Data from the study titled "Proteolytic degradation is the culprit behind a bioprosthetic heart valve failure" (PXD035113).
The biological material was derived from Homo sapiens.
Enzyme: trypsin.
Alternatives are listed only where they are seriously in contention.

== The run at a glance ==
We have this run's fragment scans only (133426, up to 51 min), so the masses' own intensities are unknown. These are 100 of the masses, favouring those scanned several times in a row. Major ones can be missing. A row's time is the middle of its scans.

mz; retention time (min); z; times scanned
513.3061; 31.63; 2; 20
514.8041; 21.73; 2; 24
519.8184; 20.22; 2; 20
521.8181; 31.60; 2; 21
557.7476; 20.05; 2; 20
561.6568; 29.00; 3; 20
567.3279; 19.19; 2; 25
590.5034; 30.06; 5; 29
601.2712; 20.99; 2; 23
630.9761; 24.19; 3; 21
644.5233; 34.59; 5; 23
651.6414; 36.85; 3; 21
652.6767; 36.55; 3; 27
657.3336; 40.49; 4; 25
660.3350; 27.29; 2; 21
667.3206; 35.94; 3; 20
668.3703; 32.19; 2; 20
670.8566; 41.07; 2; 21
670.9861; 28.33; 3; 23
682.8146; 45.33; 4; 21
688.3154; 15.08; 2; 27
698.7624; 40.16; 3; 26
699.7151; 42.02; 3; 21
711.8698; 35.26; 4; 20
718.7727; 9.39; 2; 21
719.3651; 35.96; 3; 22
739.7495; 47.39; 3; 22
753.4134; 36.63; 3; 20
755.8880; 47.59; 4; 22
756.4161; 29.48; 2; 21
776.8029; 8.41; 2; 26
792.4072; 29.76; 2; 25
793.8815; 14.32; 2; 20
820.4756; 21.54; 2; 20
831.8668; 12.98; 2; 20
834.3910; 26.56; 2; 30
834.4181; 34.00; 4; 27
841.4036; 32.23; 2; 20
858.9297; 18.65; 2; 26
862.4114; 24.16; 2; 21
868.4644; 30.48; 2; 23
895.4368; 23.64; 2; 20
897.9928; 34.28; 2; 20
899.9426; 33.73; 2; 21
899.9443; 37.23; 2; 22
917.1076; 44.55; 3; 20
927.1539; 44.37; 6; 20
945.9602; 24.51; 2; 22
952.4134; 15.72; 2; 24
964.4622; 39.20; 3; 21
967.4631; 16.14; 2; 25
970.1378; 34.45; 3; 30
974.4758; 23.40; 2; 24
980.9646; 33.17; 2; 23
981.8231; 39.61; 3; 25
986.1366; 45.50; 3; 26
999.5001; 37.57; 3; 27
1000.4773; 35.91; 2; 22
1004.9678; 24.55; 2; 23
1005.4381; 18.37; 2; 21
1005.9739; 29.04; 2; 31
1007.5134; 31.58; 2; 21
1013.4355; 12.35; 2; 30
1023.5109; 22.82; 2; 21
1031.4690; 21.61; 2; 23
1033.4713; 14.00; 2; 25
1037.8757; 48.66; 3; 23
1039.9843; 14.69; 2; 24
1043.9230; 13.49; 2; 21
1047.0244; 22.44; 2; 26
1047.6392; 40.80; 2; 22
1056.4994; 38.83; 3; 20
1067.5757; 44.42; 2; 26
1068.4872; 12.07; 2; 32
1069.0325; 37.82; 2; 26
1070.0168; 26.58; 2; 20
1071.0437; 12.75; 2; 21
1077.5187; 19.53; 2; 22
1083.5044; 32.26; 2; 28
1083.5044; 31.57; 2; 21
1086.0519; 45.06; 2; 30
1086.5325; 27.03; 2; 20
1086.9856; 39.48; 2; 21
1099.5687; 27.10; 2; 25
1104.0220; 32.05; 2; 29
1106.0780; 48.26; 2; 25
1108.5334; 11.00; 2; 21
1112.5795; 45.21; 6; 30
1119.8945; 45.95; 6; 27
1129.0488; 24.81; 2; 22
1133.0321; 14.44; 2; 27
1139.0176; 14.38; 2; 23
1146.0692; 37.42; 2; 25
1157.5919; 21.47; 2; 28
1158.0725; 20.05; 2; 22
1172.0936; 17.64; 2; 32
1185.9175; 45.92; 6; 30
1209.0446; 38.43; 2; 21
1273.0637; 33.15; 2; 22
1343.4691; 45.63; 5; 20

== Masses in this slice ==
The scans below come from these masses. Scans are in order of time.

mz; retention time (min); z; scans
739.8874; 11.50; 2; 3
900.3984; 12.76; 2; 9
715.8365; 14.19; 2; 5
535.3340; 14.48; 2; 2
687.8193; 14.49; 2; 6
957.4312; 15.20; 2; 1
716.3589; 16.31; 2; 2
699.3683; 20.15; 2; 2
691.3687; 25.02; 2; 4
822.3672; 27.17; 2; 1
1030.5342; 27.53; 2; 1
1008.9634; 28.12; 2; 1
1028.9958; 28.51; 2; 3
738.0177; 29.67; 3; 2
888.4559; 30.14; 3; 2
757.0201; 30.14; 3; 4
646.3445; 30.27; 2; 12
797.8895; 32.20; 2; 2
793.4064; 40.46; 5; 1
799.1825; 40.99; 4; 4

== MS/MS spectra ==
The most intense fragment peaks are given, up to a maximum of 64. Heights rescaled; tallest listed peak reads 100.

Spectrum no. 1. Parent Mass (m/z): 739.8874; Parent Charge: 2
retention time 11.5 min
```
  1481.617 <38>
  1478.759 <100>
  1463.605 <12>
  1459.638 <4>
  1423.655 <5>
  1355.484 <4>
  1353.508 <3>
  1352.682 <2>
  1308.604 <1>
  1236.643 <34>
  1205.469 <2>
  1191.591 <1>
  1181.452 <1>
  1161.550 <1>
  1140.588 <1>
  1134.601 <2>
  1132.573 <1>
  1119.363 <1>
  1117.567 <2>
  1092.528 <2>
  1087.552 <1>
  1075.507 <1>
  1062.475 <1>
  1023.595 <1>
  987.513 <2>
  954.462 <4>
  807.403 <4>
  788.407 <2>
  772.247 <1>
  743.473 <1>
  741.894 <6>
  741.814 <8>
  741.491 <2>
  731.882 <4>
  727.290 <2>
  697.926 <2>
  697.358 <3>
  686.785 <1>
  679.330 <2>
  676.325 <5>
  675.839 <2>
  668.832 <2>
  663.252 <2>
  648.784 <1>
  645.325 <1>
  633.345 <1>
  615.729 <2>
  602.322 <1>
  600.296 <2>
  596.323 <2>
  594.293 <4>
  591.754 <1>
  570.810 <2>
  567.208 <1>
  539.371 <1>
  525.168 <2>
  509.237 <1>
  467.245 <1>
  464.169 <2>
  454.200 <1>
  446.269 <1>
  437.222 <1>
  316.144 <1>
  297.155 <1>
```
Suggested sequence: KNPK(+57.02)FMETVAEK
Confidence in the match: 0.65
Other candidates: something else (prob. 0.35)
Peaks accounted for: 1236.643 y(10), 807.403 y(7), 954.462 y(8), 675.839 y(11)²⁺, 602.322 b(10)²⁺, 1132.573 b(9), 446.269 y(4)

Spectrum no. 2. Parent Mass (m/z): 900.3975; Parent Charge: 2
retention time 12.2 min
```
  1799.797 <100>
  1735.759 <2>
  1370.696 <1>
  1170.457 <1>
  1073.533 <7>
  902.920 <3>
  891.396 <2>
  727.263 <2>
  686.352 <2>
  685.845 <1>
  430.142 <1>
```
Suggested sequence: EGT(-18.01)C(+57.02)PEAPTDEC(+57.02)KPVK
Confidence in the match: 0.25
Other candidates: E(-18.01)GTC(+57.02)PEAPTDEC(+57.02)KPVK (prob. 0.10); something else (prob. 0.65)
Same sequence; the site is what is uncertain.
Peaks accounted for, taking the likeliest candidate: 1799.797 precursor, 1073.533 y(9), 727.263 b(7), 891.396 precursor-H2O²⁺, 685.845 y(12)²⁺, 430.142 b(4)

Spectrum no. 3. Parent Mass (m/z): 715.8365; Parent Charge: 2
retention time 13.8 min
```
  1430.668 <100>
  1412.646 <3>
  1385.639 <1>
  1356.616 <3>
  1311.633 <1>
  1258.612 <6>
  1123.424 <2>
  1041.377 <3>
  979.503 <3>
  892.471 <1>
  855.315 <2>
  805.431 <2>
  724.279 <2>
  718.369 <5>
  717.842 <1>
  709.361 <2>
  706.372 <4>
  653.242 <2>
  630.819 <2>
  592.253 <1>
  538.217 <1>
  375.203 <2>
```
Suggested sequence: (+57.02)-DRDGNTLTYYR
Confidence in the match: 0.25
Other candidates: D(+57.02)RDGNTLTYYR (prob. 0.10); something else (prob. 0.65)
Same sequence; the site is what is uncertain.
Peaks accounted for, taking the likeliest candidate: 1430.668 precursor, 1258.612 y(10)

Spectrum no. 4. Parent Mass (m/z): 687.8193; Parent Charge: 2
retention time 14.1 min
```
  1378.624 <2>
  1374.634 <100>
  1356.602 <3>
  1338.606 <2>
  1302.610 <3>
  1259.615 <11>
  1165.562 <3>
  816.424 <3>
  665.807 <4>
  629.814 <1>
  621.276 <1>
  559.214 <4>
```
Suggested sequence: DRDGN(+0.98)TLTYYR
Confidence in the match: 0.30
Other candidates: something else (prob. 0.70)
Peaks accounted for: 1374.634 precursor, 1259.615 y(10), 559.214 b(5), 816.424 y(6)

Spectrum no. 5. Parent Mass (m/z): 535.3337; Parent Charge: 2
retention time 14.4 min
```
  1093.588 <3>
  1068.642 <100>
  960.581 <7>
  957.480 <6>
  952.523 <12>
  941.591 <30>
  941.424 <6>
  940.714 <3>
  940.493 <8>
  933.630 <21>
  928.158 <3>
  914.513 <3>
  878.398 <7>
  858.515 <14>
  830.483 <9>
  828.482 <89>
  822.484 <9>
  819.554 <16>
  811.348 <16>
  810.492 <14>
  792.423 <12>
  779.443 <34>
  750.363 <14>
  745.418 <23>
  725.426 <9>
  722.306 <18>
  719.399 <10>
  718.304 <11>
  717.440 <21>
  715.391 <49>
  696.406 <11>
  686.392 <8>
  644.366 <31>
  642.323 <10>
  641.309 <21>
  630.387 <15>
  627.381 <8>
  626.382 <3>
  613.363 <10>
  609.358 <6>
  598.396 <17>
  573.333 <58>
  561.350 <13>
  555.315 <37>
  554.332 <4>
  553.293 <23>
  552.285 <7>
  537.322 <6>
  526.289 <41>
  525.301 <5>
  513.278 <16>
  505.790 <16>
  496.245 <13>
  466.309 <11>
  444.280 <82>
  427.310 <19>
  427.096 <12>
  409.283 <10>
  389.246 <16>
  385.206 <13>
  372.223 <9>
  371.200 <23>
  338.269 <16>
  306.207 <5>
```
Suggested sequence: KLLAAEPLSK
Confidence in the match: 0.99
Peaks accounted for: 828.482 y(8), 444.280 y(4), 573.333 y(5), 715.391 y(7), 555.315 y(5)-H2O, 644.366 y(6), 385.206 int LAAE, 409.283 b(4)-NH3, 609.358 b(6)-NH3, 626.382 b(6)

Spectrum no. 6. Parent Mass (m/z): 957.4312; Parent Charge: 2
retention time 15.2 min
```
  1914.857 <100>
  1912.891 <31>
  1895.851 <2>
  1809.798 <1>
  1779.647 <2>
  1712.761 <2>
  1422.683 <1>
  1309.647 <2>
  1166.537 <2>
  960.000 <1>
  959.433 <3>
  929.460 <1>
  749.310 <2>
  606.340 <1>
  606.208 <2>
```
Suggested sequence: AMC(+57.02)QNGKLVYPSC(+57.02)EEK
Confidence in the match: 0.60
Other candidates: something else (prob. 0.40)
Peaks accounted for: 749.310 y(6), 1309.647 y(11)

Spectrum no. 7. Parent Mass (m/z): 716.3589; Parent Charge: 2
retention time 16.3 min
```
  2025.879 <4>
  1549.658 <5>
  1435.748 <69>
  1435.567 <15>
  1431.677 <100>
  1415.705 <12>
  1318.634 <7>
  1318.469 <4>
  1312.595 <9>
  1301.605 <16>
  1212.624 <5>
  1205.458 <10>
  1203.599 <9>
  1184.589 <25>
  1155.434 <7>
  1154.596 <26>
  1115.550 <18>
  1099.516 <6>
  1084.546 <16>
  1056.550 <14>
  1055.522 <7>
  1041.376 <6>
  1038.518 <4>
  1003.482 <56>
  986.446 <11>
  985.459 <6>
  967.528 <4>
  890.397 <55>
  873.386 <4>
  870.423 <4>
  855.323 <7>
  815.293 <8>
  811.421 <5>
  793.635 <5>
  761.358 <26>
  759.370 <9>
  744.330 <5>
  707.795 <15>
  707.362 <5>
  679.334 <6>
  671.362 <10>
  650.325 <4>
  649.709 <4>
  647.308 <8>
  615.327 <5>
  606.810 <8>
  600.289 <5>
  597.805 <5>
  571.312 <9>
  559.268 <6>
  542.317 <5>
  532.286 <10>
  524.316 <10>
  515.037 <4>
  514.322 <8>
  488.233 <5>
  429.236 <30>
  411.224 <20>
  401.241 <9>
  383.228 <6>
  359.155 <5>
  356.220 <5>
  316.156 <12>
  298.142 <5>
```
Suggested sequence: IDSLLENDRQQT
Confidence in the match: 0.99
Peaks accounted for: 1003.482 y(8), 890.397 y(7), 429.236 b(4), 761.358 y(6), 1184.589 b(10), 411.224 b(4)-H2O, 1301.605 y(11)-NH3, 1056.550 b(9), 316.156 b(3), 986.446 y(8)-NH3, 671.362 b(6), 532.286 y(4), 524.316 b(5)-H2O, 1203.599 y(10), 401.241 a(4), 514.322 a(5), 647.308 y(5), 1318.634 y(11), 985.459 y(8)-H2O, 1099.516 y(9)-NH3, 298.142 b(3)-H2O, 542.317 b(5), 744.330 y(6)-NH3, 359.155 y(3)-NH3, 356.220 int LLE, 707.362 precursor-H2O²⁺, 873.386 y(7)-NH3, 1038.518 b(9)-H2O

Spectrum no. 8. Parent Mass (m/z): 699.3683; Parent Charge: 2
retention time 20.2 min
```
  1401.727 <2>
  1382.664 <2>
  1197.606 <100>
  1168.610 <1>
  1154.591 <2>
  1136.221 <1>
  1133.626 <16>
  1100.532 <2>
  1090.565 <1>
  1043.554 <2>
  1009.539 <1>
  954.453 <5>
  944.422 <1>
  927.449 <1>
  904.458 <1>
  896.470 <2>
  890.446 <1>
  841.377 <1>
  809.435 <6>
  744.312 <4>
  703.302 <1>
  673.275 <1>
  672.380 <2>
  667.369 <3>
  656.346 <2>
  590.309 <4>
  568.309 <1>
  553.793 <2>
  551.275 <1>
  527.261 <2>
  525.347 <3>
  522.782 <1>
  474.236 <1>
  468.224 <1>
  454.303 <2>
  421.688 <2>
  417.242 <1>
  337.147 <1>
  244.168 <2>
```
Suggested sequence: SLPGFSHM(+15.99)APLPK
Confidence in the match: 0.99
Peaks accounted for: 1197.606 y(11), 809.435 y(7), 590.309 y(11)-H2O²⁺, 667.369 precursor-CH4SO²⁺, 525.347 y(5), 244.168 y(2), 896.470 y(8), 454.303 y(4), 1043.554 y(9), 672.380 y(6), 944.422 b(9), 673.275 int PGFSHM(+15.99)

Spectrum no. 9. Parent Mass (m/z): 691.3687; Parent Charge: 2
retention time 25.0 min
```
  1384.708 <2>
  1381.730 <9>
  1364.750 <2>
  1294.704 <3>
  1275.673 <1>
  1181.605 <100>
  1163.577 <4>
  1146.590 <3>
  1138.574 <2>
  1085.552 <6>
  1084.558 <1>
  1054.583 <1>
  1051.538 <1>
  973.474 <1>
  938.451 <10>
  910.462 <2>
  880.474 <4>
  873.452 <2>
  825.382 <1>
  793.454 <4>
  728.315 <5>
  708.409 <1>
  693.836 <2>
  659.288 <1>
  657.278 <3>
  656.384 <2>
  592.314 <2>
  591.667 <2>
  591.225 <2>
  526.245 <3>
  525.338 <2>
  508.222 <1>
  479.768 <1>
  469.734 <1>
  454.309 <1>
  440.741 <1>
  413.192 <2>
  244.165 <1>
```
Against scan 8, this peptide measures about 16.00 Da lighter. The peaks in common include that scan's y(2), y(4) and y(5). Moved by the same mass: that scan's y(6) to 656.384, y(7) to 793.454, y(8) to 880.474, y(11) to 1181.605.
Suggested sequence: SLPGFSHMAPLPK
Confidence in the match: 0.99
Peaks accounted for: 1181.605 y(11), 1381.730 precursor, 880.474 y(8), 793.454 y(7), 1294.704 y(12), 526.245 int PGFSH, 525.338 y(5), 1138.574 b(11), 656.384 y(6), 440.741 y(8)²⁺, 454.309 y(4), 1084.558 y(10), 244.165 y(2)

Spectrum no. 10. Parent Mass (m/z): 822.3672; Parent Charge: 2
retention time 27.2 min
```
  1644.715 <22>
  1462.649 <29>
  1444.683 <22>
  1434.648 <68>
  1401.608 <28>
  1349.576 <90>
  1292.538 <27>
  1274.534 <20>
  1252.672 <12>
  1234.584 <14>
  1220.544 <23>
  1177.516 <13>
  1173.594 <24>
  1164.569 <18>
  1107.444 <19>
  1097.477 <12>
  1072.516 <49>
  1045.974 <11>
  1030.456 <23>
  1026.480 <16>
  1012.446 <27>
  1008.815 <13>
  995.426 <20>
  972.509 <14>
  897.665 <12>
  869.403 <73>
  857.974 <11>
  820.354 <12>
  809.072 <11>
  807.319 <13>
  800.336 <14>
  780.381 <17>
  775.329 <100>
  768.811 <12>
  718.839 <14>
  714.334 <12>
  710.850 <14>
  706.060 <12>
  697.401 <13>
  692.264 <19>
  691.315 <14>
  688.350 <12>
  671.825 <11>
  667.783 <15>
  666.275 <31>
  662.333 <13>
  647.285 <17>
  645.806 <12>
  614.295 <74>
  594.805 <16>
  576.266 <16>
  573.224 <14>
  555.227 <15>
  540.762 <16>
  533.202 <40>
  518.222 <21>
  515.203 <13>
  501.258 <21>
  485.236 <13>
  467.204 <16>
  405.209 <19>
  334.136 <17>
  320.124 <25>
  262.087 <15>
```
Suggested sequence: EIKDEC(+57.02)PSAFDGLY
Confidence in the match: 0.99
Peaks accounted for: 775.329 b(6), 1349.576 b(12), 869.403 y(8), 1434.648 a(13), 533.202 int KDEC(+57.02), 666.275 b(12)-H2O²⁺, 1462.649 b(13), 1401.608 y(12), 1012.446 b(9)-H2O, 1292.538 b(11), 320.124 int FDG, 1030.456 b(9), 518.222 int PSAFD, 1274.534 b(11)-H2O, 1177.516 b(10)

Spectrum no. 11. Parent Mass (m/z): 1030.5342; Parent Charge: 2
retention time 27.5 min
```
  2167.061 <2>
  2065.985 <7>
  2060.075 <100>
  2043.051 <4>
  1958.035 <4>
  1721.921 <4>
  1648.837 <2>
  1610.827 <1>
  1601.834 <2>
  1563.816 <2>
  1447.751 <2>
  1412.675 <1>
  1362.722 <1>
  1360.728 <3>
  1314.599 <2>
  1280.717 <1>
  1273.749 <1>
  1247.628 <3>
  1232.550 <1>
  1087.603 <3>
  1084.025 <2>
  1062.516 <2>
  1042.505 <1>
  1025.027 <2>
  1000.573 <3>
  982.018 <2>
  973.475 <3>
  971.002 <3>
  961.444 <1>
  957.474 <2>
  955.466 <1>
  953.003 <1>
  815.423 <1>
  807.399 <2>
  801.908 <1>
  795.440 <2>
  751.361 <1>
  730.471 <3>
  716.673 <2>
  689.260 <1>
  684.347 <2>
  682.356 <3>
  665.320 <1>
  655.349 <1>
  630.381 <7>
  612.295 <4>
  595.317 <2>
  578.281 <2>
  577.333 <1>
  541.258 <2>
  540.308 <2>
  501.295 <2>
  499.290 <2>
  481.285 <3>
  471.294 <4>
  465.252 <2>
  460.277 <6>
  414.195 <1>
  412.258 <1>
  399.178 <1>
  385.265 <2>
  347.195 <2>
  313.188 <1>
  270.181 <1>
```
Suggested sequence: VGLAASNSLC(+57.02)SPSSVAVIEAK
Confidence in the match: 0.99
Peaks accounted for: 2060.075 precursor, 630.381 y(6), 460.277 y(4), 471.294 a(6), 682.356 b(8)-H2O, 481.285 b(6)-H2O, 1247.628 y(12), 1087.603 y(11), 973.475 b(10), 1360.728 y(13), 1000.573 y(10), 1447.751 y(14), 595.317 b(7)-H2O, 347.195 y(3), 795.440 b(9)-H2O, 1648.837 y(16), 1314.599 b(14)-NH3, 499.290 b(6), 1412.675 b(15)-H2O, 412.258 b(5), 1042.505 b(11)-H2O, 955.466 b(10)-H2O, 270.181 b(3), 313.188 int GLAA

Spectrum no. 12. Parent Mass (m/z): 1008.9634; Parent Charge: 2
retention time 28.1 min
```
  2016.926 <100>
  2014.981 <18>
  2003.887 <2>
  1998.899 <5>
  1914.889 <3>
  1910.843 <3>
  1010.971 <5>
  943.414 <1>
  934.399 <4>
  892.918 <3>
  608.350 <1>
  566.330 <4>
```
Suggested sequence: SC(+57.02)RPNDVTC(+57.02)VFDPVHTI
Confidence in the match: 0.60
Other candidates: something else (prob. 0.40)
Peaks accounted for: 2016.926 precursor, 566.330 y(5), 934.399 b(16)-H2O²⁺, 943.414 b(16)²⁺

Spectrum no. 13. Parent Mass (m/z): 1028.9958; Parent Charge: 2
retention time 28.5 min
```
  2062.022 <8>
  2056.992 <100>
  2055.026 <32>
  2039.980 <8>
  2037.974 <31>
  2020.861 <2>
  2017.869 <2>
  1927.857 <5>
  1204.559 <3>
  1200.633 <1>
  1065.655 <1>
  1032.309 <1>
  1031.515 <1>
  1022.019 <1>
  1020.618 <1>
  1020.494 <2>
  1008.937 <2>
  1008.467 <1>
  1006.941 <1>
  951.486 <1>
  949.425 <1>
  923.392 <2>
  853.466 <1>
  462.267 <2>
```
Suggested sequence: (+57.02)-EPQDTYHYLPFSLPHR
Confidence in the match: 0.25
Other candidates: EPQDTYH(+57.02)YLPFSLPHR (prob. 0.05); something else (prob. 0.70)
Same sequence; the site is what is uncertain.
Peaks accounted for, taking the likeliest candidate: 2056.992 precursor, 1020.494 precursor-NH3²⁺, 853.466 y(7)

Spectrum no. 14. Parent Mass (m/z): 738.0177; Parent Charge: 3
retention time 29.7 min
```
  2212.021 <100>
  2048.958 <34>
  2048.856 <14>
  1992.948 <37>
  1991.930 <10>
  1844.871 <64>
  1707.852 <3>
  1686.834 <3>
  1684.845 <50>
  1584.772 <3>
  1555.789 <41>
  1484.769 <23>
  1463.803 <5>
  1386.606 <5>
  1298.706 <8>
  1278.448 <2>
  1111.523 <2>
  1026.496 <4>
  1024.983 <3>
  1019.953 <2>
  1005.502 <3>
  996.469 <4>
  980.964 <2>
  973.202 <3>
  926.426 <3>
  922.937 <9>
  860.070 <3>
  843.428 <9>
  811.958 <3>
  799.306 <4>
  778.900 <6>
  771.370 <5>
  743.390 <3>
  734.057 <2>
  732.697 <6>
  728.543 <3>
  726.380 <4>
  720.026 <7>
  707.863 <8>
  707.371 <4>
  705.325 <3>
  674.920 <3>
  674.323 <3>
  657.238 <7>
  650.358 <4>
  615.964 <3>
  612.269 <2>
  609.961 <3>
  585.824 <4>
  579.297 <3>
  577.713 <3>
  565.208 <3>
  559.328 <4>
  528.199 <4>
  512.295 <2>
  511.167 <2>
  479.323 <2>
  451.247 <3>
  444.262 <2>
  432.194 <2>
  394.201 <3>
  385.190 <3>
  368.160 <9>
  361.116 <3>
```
Suggested sequence: YGFC(+57.02)EAADQFHVLDEVRR
Confidence in the match: 0.90
Peaks accounted for: 2212.021 precursor, 1844.871 y(15), 1684.845 y(14), 1555.789 y(13), 2048.958 y(17), 1484.769 y(12), 1991.930 y(16), 922.937 y(15)²⁺, 368.160 b(3), 1298.706 y(10), 657.238 b(5), 528.199 b(4), 559.328 y(4), 799.306 b(7), 585.824 y(9)²⁺, 996.469 y(16)²⁺, 707.371 y(11)²⁺, 361.116 int C(+57.02)EA, 1024.983 y(17)²⁺, 512.295 y(8)²⁺

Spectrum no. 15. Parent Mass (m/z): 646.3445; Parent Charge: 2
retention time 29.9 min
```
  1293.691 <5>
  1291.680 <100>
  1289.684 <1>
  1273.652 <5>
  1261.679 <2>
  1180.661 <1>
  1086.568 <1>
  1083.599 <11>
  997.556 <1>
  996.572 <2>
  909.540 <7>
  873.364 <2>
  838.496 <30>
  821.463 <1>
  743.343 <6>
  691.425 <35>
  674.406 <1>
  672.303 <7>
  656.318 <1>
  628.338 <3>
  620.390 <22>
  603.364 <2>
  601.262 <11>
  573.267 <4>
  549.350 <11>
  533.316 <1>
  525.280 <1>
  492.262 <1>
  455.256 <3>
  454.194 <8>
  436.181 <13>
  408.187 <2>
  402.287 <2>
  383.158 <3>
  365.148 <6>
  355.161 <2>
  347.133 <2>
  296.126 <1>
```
Suggested sequence: (-17.03)-QPSSAFAAFVKR
Confidence in the match: 0.99
Peaks accounted for: 1291.680 precursor, 691.425 y(6), 838.496 y(7), 620.390 y(5), 436.181 b(5)-H2O, 1083.599 y(10), 549.350 y(4), 601.262 b(6), 454.194 b(5), 672.303 b(7), 909.540 y(8), 365.148 b(4)-H2O, 743.343 b(8), 573.267 a(6), 383.158 b(4), 996.572 y(9), 355.161 a(4), 402.287 y(3), 603.364 y(5)-NH3, 873.364 b(9)-NH3, 674.406 y(6)-NH3, 1180.661 y(11), 821.463 y(7)-NH3, 296.126 b(3)

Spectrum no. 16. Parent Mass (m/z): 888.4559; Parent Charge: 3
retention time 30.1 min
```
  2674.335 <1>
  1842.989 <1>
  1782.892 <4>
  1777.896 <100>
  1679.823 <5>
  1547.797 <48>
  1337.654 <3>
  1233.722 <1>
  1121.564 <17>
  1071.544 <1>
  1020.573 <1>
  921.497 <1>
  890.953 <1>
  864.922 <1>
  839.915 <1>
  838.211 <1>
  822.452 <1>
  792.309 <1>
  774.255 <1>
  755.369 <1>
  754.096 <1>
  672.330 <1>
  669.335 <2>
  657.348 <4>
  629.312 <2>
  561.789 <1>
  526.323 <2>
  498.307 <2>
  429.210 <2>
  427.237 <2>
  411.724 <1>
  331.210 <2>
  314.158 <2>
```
Suggested sequence: TGPM(+15.99)KEINLAPDSSSVVVSGLM(+15.99)VATK
Confidence in the match: 0.60
Other candidates: something else (prob. 0.40)
Peaks accounted for: 755.369 b(7)-H2O, 411.724 y(8)²⁺, 822.452 y(8), 921.497 y(9), 1020.573 y(10), 1071.544 b(10)

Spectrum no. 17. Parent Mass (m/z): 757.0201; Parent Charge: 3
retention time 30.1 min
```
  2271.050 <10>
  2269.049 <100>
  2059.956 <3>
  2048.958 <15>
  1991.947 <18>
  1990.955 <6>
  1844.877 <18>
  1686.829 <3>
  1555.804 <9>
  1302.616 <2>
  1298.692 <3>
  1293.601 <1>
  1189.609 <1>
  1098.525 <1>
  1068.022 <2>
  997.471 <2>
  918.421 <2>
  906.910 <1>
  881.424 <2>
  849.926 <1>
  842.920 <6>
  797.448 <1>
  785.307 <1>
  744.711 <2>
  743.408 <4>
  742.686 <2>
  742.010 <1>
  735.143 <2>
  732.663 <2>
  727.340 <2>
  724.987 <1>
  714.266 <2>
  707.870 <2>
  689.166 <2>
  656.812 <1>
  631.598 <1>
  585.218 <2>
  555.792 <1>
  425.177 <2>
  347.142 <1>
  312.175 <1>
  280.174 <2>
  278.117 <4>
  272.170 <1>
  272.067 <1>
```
Suggested sequence: (+57.02)-YGFC(+57.02)EAADQFHVLDEVRR
Confidence in the match: 0.40
Other candidates: something else (prob. 0.60)
Peaks accounted for: 2269.049 precursor, 1844.877 y(15), 1991.947 y(16), 2048.958 y(17), 1555.804 y(13), 842.920 y(14)²⁺, 278.117 b(2), 1298.692 y(10), 585.218 b(4), 714.266 b(5), 280.174 y(4)²⁺, 425.177 b(3), 785.307 b(6)

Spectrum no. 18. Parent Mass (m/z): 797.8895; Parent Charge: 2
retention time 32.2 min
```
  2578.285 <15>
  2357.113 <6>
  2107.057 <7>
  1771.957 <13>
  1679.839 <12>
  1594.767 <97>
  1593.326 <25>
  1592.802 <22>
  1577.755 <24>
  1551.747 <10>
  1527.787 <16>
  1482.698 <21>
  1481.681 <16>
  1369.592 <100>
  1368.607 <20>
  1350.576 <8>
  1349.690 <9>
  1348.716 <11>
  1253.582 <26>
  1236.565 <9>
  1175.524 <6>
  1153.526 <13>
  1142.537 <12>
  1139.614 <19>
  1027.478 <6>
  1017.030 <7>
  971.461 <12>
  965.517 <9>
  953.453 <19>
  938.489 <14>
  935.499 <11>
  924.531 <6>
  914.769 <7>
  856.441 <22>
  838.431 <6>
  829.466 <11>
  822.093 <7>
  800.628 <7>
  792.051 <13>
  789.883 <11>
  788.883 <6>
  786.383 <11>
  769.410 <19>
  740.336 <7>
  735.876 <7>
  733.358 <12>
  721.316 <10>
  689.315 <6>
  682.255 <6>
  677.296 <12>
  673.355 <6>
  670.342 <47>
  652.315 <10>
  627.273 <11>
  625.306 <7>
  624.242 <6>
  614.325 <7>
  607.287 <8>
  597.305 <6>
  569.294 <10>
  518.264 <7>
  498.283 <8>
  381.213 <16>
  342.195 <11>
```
Suggested sequence: LLDNWD(-18.01)SVTSTFSK
Confidence in the match: 0.70
Other candidates: LLDNWDS(-18.01)VTSTFSK (prob. 0.05); something else (prob. 0.25)
Same sequence; the site is what is uncertain.
Peaks accounted for, taking the likeliest candidate: 1594.767 precursor, 670.342 y(6), 1253.582 y(11), 856.441 y(8), 1368.607 y(12), 953.453 y(9), 769.410 y(7), 381.213 y(3), 1481.681 y(13), 569.294 y(5), 1236.565 y(11)-NH3, 838.431 y(8)-H2O, 788.883 precursor-H2O²⁺

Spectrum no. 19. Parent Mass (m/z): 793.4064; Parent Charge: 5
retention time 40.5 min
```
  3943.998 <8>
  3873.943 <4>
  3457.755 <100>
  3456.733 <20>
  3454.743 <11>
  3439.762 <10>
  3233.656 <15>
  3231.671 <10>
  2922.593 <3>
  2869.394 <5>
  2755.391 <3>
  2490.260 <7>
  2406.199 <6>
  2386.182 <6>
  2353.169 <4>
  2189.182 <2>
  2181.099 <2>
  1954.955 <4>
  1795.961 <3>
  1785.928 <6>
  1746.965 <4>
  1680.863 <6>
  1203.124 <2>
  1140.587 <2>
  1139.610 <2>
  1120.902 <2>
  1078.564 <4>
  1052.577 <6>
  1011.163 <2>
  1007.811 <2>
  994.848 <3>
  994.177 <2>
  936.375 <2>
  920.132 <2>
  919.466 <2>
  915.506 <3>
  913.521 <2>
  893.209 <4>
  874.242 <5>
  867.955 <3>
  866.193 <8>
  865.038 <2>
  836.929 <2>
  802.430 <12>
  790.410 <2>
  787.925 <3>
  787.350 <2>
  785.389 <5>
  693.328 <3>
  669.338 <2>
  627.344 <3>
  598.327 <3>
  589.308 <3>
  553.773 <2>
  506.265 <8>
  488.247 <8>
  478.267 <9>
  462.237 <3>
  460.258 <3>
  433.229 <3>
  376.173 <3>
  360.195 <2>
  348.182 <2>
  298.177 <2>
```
Suggested sequence: AGTYLPQ(+0.98)SYLIHEHMVITDRIENIDHLGFFIYR
Confidence in the match: 0.65
Other candidates: AGTYLPQSYLIHEHMVITDRIEN(+0.98)IDHLGFFIYR (prob. 0.20); something else (prob. 0.15)
Same sequence; the site is what is uncertain.
Peaks accounted for, taking the likeliest candidate: 3457.755 y(28), 802.430 y(6), 3439.762 y(28)-H2O, 3231.671 y(26), 478.267 a(5), 488.247 b(5)-H2O, 506.265 b(5), 1785.928 y(29)²⁺, 1680.863 y(27)²⁺, 1052.577 y(8), 785.389 y(6)-NH3, 3873.943 y(32)-H2O, 1954.955 b(17), 915.506 y(7), 598.327 y(4), 2755.391 y(22), 1120.902 y(27)³⁺

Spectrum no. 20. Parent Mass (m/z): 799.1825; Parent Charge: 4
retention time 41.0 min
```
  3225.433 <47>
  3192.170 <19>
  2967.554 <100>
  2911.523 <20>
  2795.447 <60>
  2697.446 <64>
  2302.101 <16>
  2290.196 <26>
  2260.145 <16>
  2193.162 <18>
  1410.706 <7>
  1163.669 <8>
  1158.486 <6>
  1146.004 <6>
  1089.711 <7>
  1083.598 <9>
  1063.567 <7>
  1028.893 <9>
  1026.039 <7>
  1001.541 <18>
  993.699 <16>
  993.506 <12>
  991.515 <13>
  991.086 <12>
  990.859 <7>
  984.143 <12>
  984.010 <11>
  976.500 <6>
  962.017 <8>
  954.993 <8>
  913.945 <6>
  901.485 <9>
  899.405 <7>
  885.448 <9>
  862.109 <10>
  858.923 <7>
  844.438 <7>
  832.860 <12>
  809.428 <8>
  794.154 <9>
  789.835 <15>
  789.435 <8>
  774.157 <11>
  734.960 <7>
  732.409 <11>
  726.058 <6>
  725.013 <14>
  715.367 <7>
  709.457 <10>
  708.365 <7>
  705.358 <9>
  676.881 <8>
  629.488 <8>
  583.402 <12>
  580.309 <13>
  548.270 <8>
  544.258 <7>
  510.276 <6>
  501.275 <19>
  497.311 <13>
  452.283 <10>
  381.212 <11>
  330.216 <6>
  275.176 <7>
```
Suggested sequence: LLGNVLVC(+57.02)VLAH(+57.02)HFGKEFTPPVQAAYQK
Confidence in the match: 0.10
Other candidates: LLGNVLVC(+57.02)VLAHH(+57.02)FGKEFTPPVQAAYQK (prob. 0.10); LLGNVLVC(+57.02)VLAHHFGK(+57.02)EFTPPVQAAYQK (prob. 0.10); LLGNVLVC(+57.02)VLAHHFGKE(+57.02)FTPPVQAAYQK (prob. 0.05); something else (prob. 0.65)
Same sequence; the site is what is uncertain.
Peaks accounted for, taking the likeliest candidate: 2967.554 y(26), 2697.446 y(23), 2290.196 b(20), 501.275 y(9)²⁺, 1001.541 y(9), 2193.162 b(19), 580.309 y(5), 497.311 b(5), 381.212 b(4)-NH3, 709.457 b(7), 862.109 y(22)³⁺, 275.176 y(2), 708.365 y(6)

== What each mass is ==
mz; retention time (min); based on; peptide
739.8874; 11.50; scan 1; KNPK(+57.02)FMETVAEK (uncertain)
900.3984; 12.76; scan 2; EGT(-18.01)C(+57.02)PEAPTDEC(+57.02)KPVK (only a guess)
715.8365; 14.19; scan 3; (+57.02)-DRDGNTLTYYR (only a guess)
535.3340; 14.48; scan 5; KLLAAEPLSK
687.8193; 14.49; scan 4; DRDGN(+0.98)TLTYYR (only a guess)
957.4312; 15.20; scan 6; AMC(+57.02)QNGKLVYPSC(+57.02)EEK (uncertain)
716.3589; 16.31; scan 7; IDSLLENDRQQT
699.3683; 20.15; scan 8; SLPGFSHM(+15.99)APLPK
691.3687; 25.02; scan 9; SLPGFSHMAPLPK
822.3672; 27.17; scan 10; EIKDEC(+57.02)PSAFDGLY
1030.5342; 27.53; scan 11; VGLAASNSLC(+57.02)SPSSVAVIEAK
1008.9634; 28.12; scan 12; SC(+57.02)RPNDVTC(+57.02)VFDPVHTI (uncertain)
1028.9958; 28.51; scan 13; (+57.02)-EPQDTYHYLPFSLPHR (only a guess)
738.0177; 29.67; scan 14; YGFC(+57.02)EAADQFHVLDEVRR
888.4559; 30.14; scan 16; TGPM(+15.99)KEINLAPDSSSVVVSGLM(+15.99)VATK (uncertain)
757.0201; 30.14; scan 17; (+57.02)-YGFC(+57.02)EAADQFHVLDEVRR (only a guess)
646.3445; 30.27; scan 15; (-17.03)-QPSSAFAAFVKR
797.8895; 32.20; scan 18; LLDNWD(-18.01)SVTSTFSK (uncertain)
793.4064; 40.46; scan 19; AGTYLPQ(+0.98)SYLIHEHMVITDRIENIDHLGFFIYR (site uncertain)
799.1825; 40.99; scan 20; LLGNVLVC(+57.02)VLAH(+57.02)HFGKEFTPPVQAAYQK (only a guess)